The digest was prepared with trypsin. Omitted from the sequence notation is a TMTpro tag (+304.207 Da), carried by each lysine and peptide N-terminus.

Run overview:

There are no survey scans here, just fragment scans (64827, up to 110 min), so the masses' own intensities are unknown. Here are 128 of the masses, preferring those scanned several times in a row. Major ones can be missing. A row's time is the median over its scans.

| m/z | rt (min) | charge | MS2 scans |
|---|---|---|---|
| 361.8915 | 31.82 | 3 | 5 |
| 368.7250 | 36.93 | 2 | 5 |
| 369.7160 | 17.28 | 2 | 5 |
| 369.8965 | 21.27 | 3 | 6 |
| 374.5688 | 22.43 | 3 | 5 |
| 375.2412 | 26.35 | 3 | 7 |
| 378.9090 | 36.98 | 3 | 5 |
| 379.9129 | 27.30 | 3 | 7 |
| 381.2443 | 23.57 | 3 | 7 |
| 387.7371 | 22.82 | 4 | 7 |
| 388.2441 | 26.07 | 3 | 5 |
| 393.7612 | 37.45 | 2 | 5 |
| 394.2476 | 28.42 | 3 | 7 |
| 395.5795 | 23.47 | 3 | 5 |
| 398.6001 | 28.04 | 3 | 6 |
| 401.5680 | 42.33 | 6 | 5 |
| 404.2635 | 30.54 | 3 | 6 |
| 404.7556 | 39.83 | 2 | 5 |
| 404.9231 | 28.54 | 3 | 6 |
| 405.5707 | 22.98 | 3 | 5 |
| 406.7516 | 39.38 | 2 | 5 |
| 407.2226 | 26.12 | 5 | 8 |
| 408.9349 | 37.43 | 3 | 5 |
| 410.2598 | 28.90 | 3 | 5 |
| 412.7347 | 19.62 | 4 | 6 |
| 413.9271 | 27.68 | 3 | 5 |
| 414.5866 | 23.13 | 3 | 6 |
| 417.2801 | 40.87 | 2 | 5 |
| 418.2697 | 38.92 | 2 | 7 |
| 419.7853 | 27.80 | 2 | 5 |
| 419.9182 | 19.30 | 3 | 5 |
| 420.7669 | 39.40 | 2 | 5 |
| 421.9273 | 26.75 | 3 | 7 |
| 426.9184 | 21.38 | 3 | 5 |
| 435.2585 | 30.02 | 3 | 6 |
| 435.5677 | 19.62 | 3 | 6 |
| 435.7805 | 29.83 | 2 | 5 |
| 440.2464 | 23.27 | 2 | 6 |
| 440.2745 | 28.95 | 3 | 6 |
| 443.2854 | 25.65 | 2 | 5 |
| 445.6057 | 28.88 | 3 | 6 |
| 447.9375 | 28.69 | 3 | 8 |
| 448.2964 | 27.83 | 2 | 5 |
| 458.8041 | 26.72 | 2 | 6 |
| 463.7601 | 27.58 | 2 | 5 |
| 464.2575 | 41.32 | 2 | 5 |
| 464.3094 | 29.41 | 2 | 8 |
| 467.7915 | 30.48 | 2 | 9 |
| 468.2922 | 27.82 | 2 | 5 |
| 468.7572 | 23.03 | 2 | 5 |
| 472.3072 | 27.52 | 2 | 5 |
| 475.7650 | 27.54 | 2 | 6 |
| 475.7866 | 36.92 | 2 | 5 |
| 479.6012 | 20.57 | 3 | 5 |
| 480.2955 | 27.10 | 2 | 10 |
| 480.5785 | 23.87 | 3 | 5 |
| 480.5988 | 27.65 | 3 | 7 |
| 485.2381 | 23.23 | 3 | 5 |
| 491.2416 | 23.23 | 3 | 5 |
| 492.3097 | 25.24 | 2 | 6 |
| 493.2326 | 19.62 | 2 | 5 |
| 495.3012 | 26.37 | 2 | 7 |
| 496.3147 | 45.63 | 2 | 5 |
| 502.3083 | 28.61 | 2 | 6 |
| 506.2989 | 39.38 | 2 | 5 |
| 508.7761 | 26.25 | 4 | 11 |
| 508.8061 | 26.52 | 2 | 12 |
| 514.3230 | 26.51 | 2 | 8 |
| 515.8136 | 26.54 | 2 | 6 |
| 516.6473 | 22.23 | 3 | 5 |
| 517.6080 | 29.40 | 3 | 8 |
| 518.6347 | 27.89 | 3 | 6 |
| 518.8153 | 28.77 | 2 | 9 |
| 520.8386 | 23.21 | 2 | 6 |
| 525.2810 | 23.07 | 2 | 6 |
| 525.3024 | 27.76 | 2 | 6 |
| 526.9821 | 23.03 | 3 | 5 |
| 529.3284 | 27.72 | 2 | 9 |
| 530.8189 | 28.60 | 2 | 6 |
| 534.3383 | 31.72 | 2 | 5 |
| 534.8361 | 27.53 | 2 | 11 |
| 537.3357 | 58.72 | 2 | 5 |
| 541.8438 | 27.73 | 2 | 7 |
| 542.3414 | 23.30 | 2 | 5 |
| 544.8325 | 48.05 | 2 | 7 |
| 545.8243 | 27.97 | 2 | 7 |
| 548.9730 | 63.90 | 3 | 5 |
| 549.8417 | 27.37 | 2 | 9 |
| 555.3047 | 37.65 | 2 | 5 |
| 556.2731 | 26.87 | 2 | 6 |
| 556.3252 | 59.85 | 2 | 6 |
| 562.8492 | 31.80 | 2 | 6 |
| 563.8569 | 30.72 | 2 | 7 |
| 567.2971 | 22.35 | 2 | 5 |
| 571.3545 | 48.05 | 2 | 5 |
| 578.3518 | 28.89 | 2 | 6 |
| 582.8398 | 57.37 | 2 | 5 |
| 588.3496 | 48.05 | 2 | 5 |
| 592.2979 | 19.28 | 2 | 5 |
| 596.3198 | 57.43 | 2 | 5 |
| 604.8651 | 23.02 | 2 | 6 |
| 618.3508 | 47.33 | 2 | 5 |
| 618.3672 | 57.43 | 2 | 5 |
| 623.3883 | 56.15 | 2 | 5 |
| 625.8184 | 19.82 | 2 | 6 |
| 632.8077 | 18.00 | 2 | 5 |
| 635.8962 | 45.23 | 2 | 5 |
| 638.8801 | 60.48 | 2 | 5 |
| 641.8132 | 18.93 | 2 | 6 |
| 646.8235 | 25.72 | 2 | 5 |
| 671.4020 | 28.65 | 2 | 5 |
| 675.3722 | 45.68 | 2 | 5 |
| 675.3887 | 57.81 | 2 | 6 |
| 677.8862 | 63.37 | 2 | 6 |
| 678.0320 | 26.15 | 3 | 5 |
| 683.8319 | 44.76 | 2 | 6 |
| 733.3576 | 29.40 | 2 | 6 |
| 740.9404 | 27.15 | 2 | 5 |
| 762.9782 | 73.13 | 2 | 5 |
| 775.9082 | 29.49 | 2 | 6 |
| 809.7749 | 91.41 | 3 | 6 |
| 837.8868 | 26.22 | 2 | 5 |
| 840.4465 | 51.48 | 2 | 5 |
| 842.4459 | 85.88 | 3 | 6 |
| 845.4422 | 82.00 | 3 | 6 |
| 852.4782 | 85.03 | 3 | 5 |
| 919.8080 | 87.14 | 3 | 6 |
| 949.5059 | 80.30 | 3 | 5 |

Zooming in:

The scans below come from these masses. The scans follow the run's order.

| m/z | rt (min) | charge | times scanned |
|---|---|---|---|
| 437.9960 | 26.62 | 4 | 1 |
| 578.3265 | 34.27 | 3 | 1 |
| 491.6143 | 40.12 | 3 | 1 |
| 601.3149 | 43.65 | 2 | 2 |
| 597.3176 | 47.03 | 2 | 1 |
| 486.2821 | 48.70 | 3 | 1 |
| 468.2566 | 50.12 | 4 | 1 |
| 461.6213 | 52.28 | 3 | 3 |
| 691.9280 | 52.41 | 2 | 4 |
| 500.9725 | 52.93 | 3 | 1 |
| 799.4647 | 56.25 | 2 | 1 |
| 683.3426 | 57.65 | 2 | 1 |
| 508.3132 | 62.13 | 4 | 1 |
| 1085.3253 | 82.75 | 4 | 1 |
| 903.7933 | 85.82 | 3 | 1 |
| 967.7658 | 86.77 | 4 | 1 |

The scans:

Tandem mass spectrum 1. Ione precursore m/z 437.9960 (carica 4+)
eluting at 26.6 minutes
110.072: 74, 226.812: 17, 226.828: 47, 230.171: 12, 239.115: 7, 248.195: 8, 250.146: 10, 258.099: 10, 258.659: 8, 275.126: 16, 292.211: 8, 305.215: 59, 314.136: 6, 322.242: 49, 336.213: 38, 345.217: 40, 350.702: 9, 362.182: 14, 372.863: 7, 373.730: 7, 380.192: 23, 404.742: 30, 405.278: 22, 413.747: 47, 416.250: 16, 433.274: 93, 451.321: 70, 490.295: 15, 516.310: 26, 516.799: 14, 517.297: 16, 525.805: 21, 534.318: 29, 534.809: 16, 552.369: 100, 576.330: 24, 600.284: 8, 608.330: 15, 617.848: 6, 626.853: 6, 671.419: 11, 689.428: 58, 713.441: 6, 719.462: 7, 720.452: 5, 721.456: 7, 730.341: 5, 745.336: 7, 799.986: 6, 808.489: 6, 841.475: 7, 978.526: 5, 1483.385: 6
Fragment annotation: y1 +K 451.321, y2 +T 552.369, y3 +H 689.428, y3++ 345.217, y4++ +H 413.747, y6++ +EI 534.809, y7++ +M(+15.99) 608.330, b1 +Q 433.274, b2 +T 534.318, y3-H2O 671.419, y3-H2O++ 336.213, y4-H2O++ 404.742, y6-H2O++ 525.805, y7-CH4SO++ 576.330, b2-H2O 516.310, b2-NH3 517.297, a1 405.278, HT internal 239.115, HH internal 275.126, EIH-H2O internal 362.182, EIH internal 380.192, imm. H 110.072, whole tag 305.215
Best match: QTM(+15.99)EIHHTK
Assignment confidence: 99%

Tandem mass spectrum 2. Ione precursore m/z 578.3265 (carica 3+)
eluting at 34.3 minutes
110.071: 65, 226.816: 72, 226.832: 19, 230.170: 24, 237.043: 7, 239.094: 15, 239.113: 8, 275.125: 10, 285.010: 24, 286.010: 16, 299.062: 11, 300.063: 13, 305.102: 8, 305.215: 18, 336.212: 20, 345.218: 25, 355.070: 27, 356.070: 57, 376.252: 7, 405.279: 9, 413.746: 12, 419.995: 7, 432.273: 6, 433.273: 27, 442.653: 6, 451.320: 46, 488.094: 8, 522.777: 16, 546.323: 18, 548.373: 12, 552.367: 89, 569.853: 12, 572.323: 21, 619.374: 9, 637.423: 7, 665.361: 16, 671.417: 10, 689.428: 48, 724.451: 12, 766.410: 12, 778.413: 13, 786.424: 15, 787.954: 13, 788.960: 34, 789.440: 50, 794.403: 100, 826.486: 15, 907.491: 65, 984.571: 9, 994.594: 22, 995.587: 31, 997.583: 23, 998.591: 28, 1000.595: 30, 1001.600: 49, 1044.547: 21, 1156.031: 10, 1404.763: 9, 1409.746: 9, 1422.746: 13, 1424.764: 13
Relative to scan 1, the neutral mass is about 16.00 Da lighter. Recurring here: that scan's b1, y1, y2, y3, y3++ and y4++.
Fragment annotation: y1 +K 451.320, y2 +T 552.367, y3 +H 689.428, y3++ 345.218, y4 +H 826.486, y4++ 413.746, b1 +Q 433.273, b3 +TM 665.361, b4 +E 794.403, b5 +I 907.491, b6 +H 1044.547, b6++ 522.777, y3-H2O 671.417, y3-H2O++ 336.212, a1 405.279, a4 766.410, precursor-H2O+++ 572.323, HT internal 239.113, HH internal 275.125, imm. H 110.071, whole tag 305.215
Best match: QTMEIHHTK
Assignment confidence: 99%

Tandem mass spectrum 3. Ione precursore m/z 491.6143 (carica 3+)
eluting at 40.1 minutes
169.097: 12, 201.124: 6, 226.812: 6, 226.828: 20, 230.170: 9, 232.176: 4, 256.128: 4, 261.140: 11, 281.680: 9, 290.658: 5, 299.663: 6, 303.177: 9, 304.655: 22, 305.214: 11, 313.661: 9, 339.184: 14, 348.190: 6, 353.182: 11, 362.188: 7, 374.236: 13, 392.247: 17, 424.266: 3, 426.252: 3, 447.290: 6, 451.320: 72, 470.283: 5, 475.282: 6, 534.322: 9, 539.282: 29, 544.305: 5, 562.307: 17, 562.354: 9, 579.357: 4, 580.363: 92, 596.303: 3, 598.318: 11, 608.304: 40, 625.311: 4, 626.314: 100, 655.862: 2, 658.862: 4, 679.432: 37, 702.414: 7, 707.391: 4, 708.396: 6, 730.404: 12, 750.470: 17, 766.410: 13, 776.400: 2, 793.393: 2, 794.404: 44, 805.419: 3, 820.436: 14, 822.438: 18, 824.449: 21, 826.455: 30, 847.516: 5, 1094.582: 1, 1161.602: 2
Fragment annotation: y1 +K 451.320, y2 +E 580.363, y3 +V 679.432, y4 +A 750.470, y5 +P 847.516, y5++ 424.266, b1 +S 392.247, b2 +M(+15.99) 539.282, b3 +S 626.314, b5 +PA 794.404, y2-H2O 562.354, y2-H2O++ 281.680, b2-CH4SO 475.282, b3-H2O 608.304, b5-CH4SO 730.404, b5-H2O 776.400, a3 598.318, a5 766.410, precursor-CH4SO+++ 470.283, PA internal 169.097, SPA internal 256.128, whole tag 305.214
Best match: SM(+15.99)SPAVEK
Assignment confidence: 99%

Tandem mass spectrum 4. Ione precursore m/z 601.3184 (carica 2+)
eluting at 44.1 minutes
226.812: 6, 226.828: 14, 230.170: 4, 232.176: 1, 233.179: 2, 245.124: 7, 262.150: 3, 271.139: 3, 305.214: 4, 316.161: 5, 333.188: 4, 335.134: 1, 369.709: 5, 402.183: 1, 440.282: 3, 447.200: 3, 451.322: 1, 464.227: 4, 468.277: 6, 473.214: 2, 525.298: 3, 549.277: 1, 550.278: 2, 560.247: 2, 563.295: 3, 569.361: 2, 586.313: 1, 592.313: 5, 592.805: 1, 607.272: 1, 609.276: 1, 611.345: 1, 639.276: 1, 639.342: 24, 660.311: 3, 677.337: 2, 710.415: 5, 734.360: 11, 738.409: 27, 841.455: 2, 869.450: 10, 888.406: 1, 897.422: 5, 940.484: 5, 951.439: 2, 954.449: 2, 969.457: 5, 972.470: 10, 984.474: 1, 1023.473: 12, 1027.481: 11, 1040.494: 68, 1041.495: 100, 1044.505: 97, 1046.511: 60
Fragment annotation: y2 +SR 262.150, y3 +A 333.188, y4 +M 464.227, y5 +V 563.295, y6 +N 677.337, y7 +G 734.360, b1 +Y 468.277, b2 +G 525.298, b3 +N 639.342, b4 +V 738.409, b5 +M 869.450, b6 +A 940.484, y2-NH3 245.124, y3-NH3 316.161, y4-NH3 447.200, y6-NH3 660.311, a1 440.282, a3 611.345, a4 710.415, a5 841.455, precursor-H2O++ 592.313, precursor-NH3++ 592.805, GNV internal 271.139, GNVM internal 402.183, whole tag 305.214
Best match: YGNVMASR
Assignment confidence: 99%

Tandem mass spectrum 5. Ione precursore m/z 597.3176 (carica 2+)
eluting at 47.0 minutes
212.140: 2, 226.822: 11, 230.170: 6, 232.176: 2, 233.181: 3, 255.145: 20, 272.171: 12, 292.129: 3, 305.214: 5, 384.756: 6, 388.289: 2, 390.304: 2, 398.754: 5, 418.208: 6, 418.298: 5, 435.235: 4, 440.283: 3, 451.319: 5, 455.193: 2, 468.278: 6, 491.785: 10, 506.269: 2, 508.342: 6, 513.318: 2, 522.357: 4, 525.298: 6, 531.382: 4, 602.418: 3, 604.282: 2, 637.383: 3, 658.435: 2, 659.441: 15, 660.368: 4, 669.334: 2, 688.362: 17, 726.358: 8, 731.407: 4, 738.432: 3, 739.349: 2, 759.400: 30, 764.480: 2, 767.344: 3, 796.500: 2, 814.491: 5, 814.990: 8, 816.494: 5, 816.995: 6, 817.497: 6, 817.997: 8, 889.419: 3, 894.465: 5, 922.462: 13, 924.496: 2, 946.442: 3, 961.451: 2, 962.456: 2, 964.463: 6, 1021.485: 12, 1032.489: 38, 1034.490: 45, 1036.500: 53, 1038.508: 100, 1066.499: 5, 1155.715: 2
Fragment annotation: y2 +PR 272.171, y3 +Y 435.235, y4 +A 506.269, y5 +Y 669.334, y6 +G 726.358, b1 +Y 468.278, b2 +G 525.298, b3 +Y 688.362, b4 +A 759.400, b5 +Y 922.462, y2-NH3 255.145, y3-NH3 418.208, a1 440.283, a3 660.368, a4 731.407, a5 894.465, GYA internal 292.129, GYAY internal 455.193, whole tag 305.214
Best match: YGYAYPR
Assignment confidence: 99%
Probable co-eluting peptide: IIAGHADATEGK [z=3] - y1 451.319, y2 508.342, b2 531.382, b3 602.418, y3 637.383, b4 659.441, y4 738.432, b5 796.500, y6 924.496

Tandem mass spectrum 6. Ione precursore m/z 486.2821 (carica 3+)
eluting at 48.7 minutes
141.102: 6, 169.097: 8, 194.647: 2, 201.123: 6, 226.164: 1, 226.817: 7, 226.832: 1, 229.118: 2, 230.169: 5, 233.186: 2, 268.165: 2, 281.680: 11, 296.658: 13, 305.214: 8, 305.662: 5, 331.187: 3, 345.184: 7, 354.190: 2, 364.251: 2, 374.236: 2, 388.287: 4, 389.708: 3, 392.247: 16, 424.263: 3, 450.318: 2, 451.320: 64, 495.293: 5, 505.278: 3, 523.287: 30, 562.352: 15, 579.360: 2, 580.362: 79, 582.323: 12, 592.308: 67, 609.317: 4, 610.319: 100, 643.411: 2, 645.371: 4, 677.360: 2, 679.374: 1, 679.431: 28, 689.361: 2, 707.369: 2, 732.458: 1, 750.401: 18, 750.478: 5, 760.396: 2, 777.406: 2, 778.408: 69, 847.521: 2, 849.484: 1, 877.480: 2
Compared with scan 3, the neutral mass is about 16.00 Da lighter. Shared peaks include scan 3's b1, y1, y2, y3, y5 and y5++. Moved by the same mass: that scan's b2 to 523.287, b3 to 610.319, b5 to 778.408.
Fragment annotation: y1 +K 451.320, y1++ 226.164, y2 +E 580.362, y3 +V 679.431, y5 +PA 847.521, y5++ 424.263, b1 +S 392.247, b2 +M 523.287, b3 +S 610.319, b4 +P 707.369, b5 +A 778.408, b6 +V 877.480, y2-H2O 562.352, y2-H2O++ 281.680, y4-H2O 732.458, b2-H2O 505.278, b3-H2O 592.308, b4-H2O 689.361, b5-H2O 760.396, a1 364.251, a2 495.293, a3 582.323, a4 679.374, a6 849.484, PA-CO internal 141.102, PA internal 169.097, VE-CO internal 201.123, VE internal 229.118, PAV internal 268.165, whole tag 305.214
Best match: SMSPAVEK
Assignment confidence: 99%

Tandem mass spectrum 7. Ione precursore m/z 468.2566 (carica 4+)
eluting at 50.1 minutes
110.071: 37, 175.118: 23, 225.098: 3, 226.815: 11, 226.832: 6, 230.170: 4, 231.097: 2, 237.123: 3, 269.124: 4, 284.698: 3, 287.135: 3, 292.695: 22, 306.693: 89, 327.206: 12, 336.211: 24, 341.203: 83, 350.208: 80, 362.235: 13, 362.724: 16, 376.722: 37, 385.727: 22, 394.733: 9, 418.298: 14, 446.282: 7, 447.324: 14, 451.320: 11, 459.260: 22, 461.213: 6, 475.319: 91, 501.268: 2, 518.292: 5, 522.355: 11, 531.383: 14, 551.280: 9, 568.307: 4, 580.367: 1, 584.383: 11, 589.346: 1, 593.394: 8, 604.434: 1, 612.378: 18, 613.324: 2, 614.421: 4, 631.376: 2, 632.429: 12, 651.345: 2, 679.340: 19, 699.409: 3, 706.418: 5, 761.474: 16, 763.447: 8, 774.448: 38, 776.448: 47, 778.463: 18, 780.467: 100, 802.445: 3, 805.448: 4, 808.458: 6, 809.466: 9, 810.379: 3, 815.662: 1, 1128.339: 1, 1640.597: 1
Fragment annotation: nothing assigned
Best match: no peptide assigned

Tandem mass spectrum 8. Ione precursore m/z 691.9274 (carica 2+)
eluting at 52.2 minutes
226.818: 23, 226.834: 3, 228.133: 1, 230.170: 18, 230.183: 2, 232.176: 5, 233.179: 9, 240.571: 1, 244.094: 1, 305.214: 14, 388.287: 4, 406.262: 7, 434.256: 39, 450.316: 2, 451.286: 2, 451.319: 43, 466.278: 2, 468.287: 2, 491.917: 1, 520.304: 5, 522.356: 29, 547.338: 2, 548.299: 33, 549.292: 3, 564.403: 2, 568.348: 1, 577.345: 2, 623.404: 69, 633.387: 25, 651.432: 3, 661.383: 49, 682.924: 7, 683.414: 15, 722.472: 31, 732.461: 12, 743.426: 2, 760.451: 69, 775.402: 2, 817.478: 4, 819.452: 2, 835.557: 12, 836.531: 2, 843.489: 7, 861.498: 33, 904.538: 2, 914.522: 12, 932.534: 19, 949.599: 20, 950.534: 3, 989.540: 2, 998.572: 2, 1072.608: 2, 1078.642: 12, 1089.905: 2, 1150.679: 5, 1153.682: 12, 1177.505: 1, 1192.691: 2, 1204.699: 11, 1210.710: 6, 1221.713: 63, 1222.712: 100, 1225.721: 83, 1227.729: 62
Fragment annotation: y1 +K 451.319, y2 +A 522.356, y3 +T 623.404, y4 +V 722.472, y5 +L 835.557, y6 +N 949.599, b1 +E 434.256, b2 +N 548.299, b3 +L 661.383, b4 +V 760.451, b5 +T 861.498, b6 +A 932.534, b4-NH3 743.426, b5-H2O 843.489, b6-H2O 914.522, a1 406.262, a2 520.304, a3 633.387, a4 732.461, a6 904.538, precursor-H2O++ 682.924, precursor-NH3++ 683.414, NL internal 228.133, whole tag 305.214
Best match: ENLVTAK
Assignment confidence: 99%

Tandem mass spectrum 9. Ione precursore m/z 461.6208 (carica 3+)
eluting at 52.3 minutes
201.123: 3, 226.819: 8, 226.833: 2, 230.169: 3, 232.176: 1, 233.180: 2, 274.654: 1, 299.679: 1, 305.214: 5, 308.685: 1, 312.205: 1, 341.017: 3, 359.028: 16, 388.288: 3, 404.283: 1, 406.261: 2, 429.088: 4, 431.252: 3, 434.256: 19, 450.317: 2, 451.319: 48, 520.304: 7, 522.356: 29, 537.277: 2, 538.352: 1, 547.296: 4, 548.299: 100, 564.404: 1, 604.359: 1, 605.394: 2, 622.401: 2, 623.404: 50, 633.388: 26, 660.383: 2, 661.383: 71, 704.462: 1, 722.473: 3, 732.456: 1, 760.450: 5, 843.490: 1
The same neutral mass as scan 8, at another charge and at about the same time. The peaks in common include scan 8's b1, b2, b3, b4, y1, y2, y3 and y4.
Fragment annotation: y1 +K 451.319, y2 +A 522.356, y3 +T 623.404, y3++ 312.205, y4 +V 722.473, b1 +E 434.256, b2 +N 548.299, b3 +L 661.383, b4 +V 760.450, y3-H2O 605.394, y4-H2O 704.462, b5-H2O 843.490, a1 406.261, a2 520.304, a3 633.388, a4 732.456, VT internal 201.123, whole tag 305.214
Best match: ENLVTAK
Assignment confidence: 99%

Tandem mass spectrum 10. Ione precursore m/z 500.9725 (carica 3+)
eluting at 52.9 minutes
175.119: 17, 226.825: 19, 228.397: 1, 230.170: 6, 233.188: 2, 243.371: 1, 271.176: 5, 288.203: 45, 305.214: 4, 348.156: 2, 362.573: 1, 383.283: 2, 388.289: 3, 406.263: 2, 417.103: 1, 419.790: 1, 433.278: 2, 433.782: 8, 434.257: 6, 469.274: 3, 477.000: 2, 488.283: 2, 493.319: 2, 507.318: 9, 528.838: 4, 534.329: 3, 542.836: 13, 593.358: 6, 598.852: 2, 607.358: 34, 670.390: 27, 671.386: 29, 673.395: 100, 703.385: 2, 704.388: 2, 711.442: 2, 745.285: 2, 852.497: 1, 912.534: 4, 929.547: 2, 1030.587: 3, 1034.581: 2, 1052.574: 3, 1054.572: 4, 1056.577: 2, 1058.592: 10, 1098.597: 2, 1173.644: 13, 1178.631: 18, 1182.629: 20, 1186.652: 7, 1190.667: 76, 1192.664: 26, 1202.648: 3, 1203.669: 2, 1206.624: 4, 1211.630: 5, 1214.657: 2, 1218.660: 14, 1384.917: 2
Fragment annotation: y1 +R 175.119, y2 +L 288.203, y4 +AE 488.283, y6++ +KF 534.329, b1 +E 434.257, b2++ +K 433.782, b3++ +F 507.318, b4++ +A 542.836, b5++ +E 607.358, y2-NH3 271.176, a1 406.263, FAE internal 348.156, whole tag 305.214
Best match: EKFAELR
Assignment confidence: 99%

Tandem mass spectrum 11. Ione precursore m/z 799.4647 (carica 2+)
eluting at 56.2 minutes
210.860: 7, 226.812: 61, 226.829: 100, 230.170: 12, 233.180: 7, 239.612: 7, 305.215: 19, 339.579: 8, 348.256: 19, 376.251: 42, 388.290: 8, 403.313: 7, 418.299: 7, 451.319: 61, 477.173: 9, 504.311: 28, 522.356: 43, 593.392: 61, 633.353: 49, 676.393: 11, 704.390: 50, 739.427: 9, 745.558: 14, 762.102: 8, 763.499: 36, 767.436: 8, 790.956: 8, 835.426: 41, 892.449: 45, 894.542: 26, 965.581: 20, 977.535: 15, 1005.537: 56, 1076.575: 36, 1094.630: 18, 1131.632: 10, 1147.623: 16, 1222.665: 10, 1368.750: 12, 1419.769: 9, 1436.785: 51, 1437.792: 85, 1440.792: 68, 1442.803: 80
Fragment annotation: y1 +K 451.319, y2 +A 522.356, y3 +A 593.392, y5 +GI 763.499, y6 +M 894.542, y7 +A 965.581, y8 +E 1094.630, y9 +Q 1222.665, b1 +A 376.251, b2 +Q 504.311, b3 +E 633.353, b4 +A 704.390, b5 +M 835.426, b6 +G 892.449, b7 +I 1005.537, b8 +A 1076.575, b9 +A 1147.623, a1 348.256, a4 676.393, a7 977.535, precursor-NH3++ 790.956, whole tag 305.215
Best match: AQEAMGIAAK
Assignment confidence: 99%

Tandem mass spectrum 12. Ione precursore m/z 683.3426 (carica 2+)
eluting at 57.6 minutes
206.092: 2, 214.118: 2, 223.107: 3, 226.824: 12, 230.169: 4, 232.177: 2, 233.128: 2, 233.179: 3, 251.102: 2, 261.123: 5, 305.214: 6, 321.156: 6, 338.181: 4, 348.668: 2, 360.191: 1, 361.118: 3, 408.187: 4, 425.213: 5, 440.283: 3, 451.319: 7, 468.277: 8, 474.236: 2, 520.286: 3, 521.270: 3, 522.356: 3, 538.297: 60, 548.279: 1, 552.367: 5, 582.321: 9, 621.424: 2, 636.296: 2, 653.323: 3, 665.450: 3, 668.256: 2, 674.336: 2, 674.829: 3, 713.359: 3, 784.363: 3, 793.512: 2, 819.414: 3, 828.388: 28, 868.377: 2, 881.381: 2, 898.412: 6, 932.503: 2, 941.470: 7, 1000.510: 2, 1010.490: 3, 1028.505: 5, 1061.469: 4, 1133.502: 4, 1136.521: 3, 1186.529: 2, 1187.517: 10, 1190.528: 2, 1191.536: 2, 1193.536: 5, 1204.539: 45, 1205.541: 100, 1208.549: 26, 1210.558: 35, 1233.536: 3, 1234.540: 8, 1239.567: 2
Fragment annotation: y2 +YR 338.181, y3 +S 425.213, y4 +L 538.297, y5 +D 653.323, y6 +M 784.363, y7 +N 898.412, b1 +Y 468.277, b2 +N 582.321, b3 +M 713.359, b4 +D 828.388, b5 +L 941.470, b6 +S 1028.505, y2-NH3 321.156, y3-NH3 408.187, y4-H2O 520.286, y4-NH3 521.270, y5-NH3 636.296, y7-NH3 881.381, b6-H2O 1010.490, a1 440.283, a6 1000.510, precursor-H2O++ 674.336, precursor-NH3++ 674.829, NMD internal 361.118, whole tag 305.214
Best match: YNMDLSYR
Assignment confidence: 99%

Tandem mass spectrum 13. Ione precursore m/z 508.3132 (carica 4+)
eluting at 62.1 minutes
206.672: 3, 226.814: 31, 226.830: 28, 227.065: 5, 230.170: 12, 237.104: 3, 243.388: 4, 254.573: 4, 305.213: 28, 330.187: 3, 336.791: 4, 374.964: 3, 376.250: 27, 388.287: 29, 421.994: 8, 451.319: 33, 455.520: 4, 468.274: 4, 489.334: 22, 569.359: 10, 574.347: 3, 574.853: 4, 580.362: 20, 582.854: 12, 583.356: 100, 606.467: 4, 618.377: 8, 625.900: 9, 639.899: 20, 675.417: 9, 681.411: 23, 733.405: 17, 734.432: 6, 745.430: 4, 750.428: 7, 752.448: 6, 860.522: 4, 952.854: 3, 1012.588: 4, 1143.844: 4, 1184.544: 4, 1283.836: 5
Fragment annotation: y1 +K 451.319, y2 +E 580.362, y3 +T 681.411, y4 +A 752.448, b1 +A 376.250, b2 +L 489.334, b3 +E 618.377, b4 +D 733.405, b5++ +K 583.356, b6++ +L 639.899, b7++ +A 675.417, y4-H2O 734.432, b5-H2O++ 574.347, whole tag 305.213, b5-H2O++ isotope 574.853
Best match: ALEDKLATEK
Assignment confidence: 99%

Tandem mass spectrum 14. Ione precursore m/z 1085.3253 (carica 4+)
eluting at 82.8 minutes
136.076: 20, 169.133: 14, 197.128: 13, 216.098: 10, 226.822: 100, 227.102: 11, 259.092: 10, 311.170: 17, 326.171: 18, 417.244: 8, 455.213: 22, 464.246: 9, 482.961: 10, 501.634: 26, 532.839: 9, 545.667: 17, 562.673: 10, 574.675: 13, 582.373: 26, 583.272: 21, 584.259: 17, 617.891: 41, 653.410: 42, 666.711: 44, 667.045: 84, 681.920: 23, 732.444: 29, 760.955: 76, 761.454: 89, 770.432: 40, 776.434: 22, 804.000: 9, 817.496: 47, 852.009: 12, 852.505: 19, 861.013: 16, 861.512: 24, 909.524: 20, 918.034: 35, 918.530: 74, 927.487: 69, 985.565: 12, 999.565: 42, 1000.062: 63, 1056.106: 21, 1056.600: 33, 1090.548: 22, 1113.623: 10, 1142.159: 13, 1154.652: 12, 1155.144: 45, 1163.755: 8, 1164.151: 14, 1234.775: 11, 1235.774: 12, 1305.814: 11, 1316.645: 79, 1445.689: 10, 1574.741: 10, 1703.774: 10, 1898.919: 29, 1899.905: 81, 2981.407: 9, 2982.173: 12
Fragment annotation: y3 +LER 417.244, y8 927.487, y8++ 464.246, y9 +Y 1090.548, y11 +PE 1316.645, y12 +Q(+0.98) 1445.689, y13 +E 1574.741, y14 +E 1703.774, y16 +PV 1899.905, b5++ 532.839, b6++ +V 582.373, b7 +A 1234.775, b7++ 617.891, b8 +A 1305.814, b8++ 653.410, b9++ +G 681.920, b10++ +T 732.444, b11++ +G 760.955, b12++ +I 817.496, b13++ +S 861.013, b14++ +N 918.034, b15++ +Y 999.565, b16++ +I 1056.106, b13-H2O++ 852.009, b13-NH3++ 852.505, b14-NH3++ 909.524, b18-H2O++ 1154.652, b18-NH3++ 1155.144, PV-CO internal 169.133, PV internal 197.128, NT internal 216.098, Q(+0.98)P internal 227.102, EE internal 259.092, PVE internal 326.171, PVEE internal 455.213, PVEEQ(+0.98) internal 584.259, imm. Y 136.076, b11++ isotope 761.454, b13++ isotope 861.512, b14++ isotope 918.530, b15++ isotope 1000.062, b16++ isotope 1056.600, b7 isotope 1235.774
Best match: KGGVNVAAGTGISNYINTIPVEEQ(+0.98)PEYPGNLELER
Assignment confidence: 90%
Runners-up: KGGVNVAAGTGISNYIN(+0.98)TIPVEEQPEYPGNLELER [5%]
Positional isomers that this scan does not fully resolve.

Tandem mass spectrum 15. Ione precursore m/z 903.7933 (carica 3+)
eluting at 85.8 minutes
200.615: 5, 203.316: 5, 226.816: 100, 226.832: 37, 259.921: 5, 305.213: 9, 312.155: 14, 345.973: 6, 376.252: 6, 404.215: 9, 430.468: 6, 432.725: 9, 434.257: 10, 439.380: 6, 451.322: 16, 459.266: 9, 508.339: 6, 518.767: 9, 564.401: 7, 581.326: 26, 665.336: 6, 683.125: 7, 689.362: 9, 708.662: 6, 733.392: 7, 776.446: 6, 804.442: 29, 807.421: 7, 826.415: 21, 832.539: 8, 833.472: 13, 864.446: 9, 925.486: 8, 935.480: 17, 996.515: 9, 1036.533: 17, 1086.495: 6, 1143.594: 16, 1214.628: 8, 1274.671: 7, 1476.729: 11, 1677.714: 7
Fragment annotation: y4 459.266, y6 +TE 689.362, y7 +H 826.415, y8 +V 925.486, y9 +A 996.515, y10 +F 1143.594, y11 +A 1214.628, y13 +DF 1476.729, b1 +E 434.257, b2 +F 581.326, b4 +PE 807.421, b5 +G 864.446, b6 +A 935.480, b7 +T 1036.533, PVD internal 312.155, whole tag 305.213
Best match: EFPEGATPVDFAFAVHTELGNR via the M+1 peak
Assignment confidence: 99%

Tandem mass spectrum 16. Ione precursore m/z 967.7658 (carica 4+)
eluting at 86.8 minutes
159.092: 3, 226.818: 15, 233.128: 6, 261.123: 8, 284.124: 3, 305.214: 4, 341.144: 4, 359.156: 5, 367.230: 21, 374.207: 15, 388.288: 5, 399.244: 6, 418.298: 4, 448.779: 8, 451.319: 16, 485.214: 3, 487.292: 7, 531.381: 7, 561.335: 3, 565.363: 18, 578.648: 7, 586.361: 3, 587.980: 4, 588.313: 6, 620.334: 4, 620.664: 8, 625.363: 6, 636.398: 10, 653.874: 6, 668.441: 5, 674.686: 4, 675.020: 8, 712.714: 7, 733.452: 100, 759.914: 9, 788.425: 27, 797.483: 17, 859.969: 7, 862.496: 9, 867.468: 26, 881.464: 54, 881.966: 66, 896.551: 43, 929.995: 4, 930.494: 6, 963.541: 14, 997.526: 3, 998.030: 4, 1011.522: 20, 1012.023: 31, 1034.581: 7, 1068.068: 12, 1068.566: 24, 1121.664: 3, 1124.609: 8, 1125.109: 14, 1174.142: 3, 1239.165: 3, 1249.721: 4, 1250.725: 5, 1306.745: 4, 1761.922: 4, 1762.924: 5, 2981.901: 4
Fragment annotation: y1 +K 451.319, y2 +N 565.363, y3 +A 636.398, y4 +P 733.452, y4++ 367.230, y5 +E 862.496, y6 +T 963.541, y7 +A 1034.581, y14++ 867.468, b1 +L 418.298, b2 +I 531.381, b3 +H 668.441, b4 +E 797.483, b4++ 399.244, b5 +V 896.551, b5++ 448.779, b7 +PQ 1121.664, b7++ 561.335, b8 +Q 1249.721, b8++ 625.363, b9 +G 1306.745, b9++ 653.874, b11++ +PD 759.914, b12++ +G 788.425, b13 +W 1761.922, b13++ 881.464, b14++ +P 929.995, b15++ +Y 1011.522, b16++ +L 1068.068, b17++ +L 1124.609, b18++ +V 1174.142, PY-CO internal 233.128, PY internal 261.123, ETGA internal 359.156, PYL internal 374.207, PYLL internal 487.292, PYLLV internal 586.361, imm. W 159.092, whole tag 305.214, b13++ isotope 881.966, b14++ isotope 930.494, b15++ isotope 1012.023, b16++ isotope 1068.566, b17++ isotope 1125.109, b8 isotope 1250.725, b13 isotope 1762.924
Best match: LIHEVPQQGPDGWPYLLVETGAEATEPANK
Assignment confidence: 99%

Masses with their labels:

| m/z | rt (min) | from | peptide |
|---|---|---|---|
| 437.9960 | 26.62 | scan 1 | QTM(+15.99)EIHHTK |
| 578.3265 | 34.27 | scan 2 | QTMEIHHTK |
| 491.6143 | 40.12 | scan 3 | SM(+15.99)SPAVEK |
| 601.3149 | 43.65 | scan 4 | YGNVMASR |
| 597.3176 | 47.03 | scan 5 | YGYAYPR |
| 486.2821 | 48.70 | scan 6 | SMSPAVEK |
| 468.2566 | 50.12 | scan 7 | no label |
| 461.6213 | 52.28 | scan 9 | ENLVTAK |
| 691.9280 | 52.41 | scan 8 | ENLVTAK |
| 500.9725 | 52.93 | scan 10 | EKFAELR |
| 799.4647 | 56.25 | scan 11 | AQEAMGIAAK |
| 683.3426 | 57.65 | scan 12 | YNMDLSYR |
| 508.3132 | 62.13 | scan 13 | ALEDKLATEK |
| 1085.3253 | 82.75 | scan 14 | KGGVNVAAGTGISNYINTIPVEEQ(+0.98)PEYPGNLELER (site uncertain) |
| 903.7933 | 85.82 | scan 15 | EFPEGATPVDFAFAVHTELGNR via the M+1 peak |
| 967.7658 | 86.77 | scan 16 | LIHEVPQQGPDGWPYLLVETGAEATEPANK |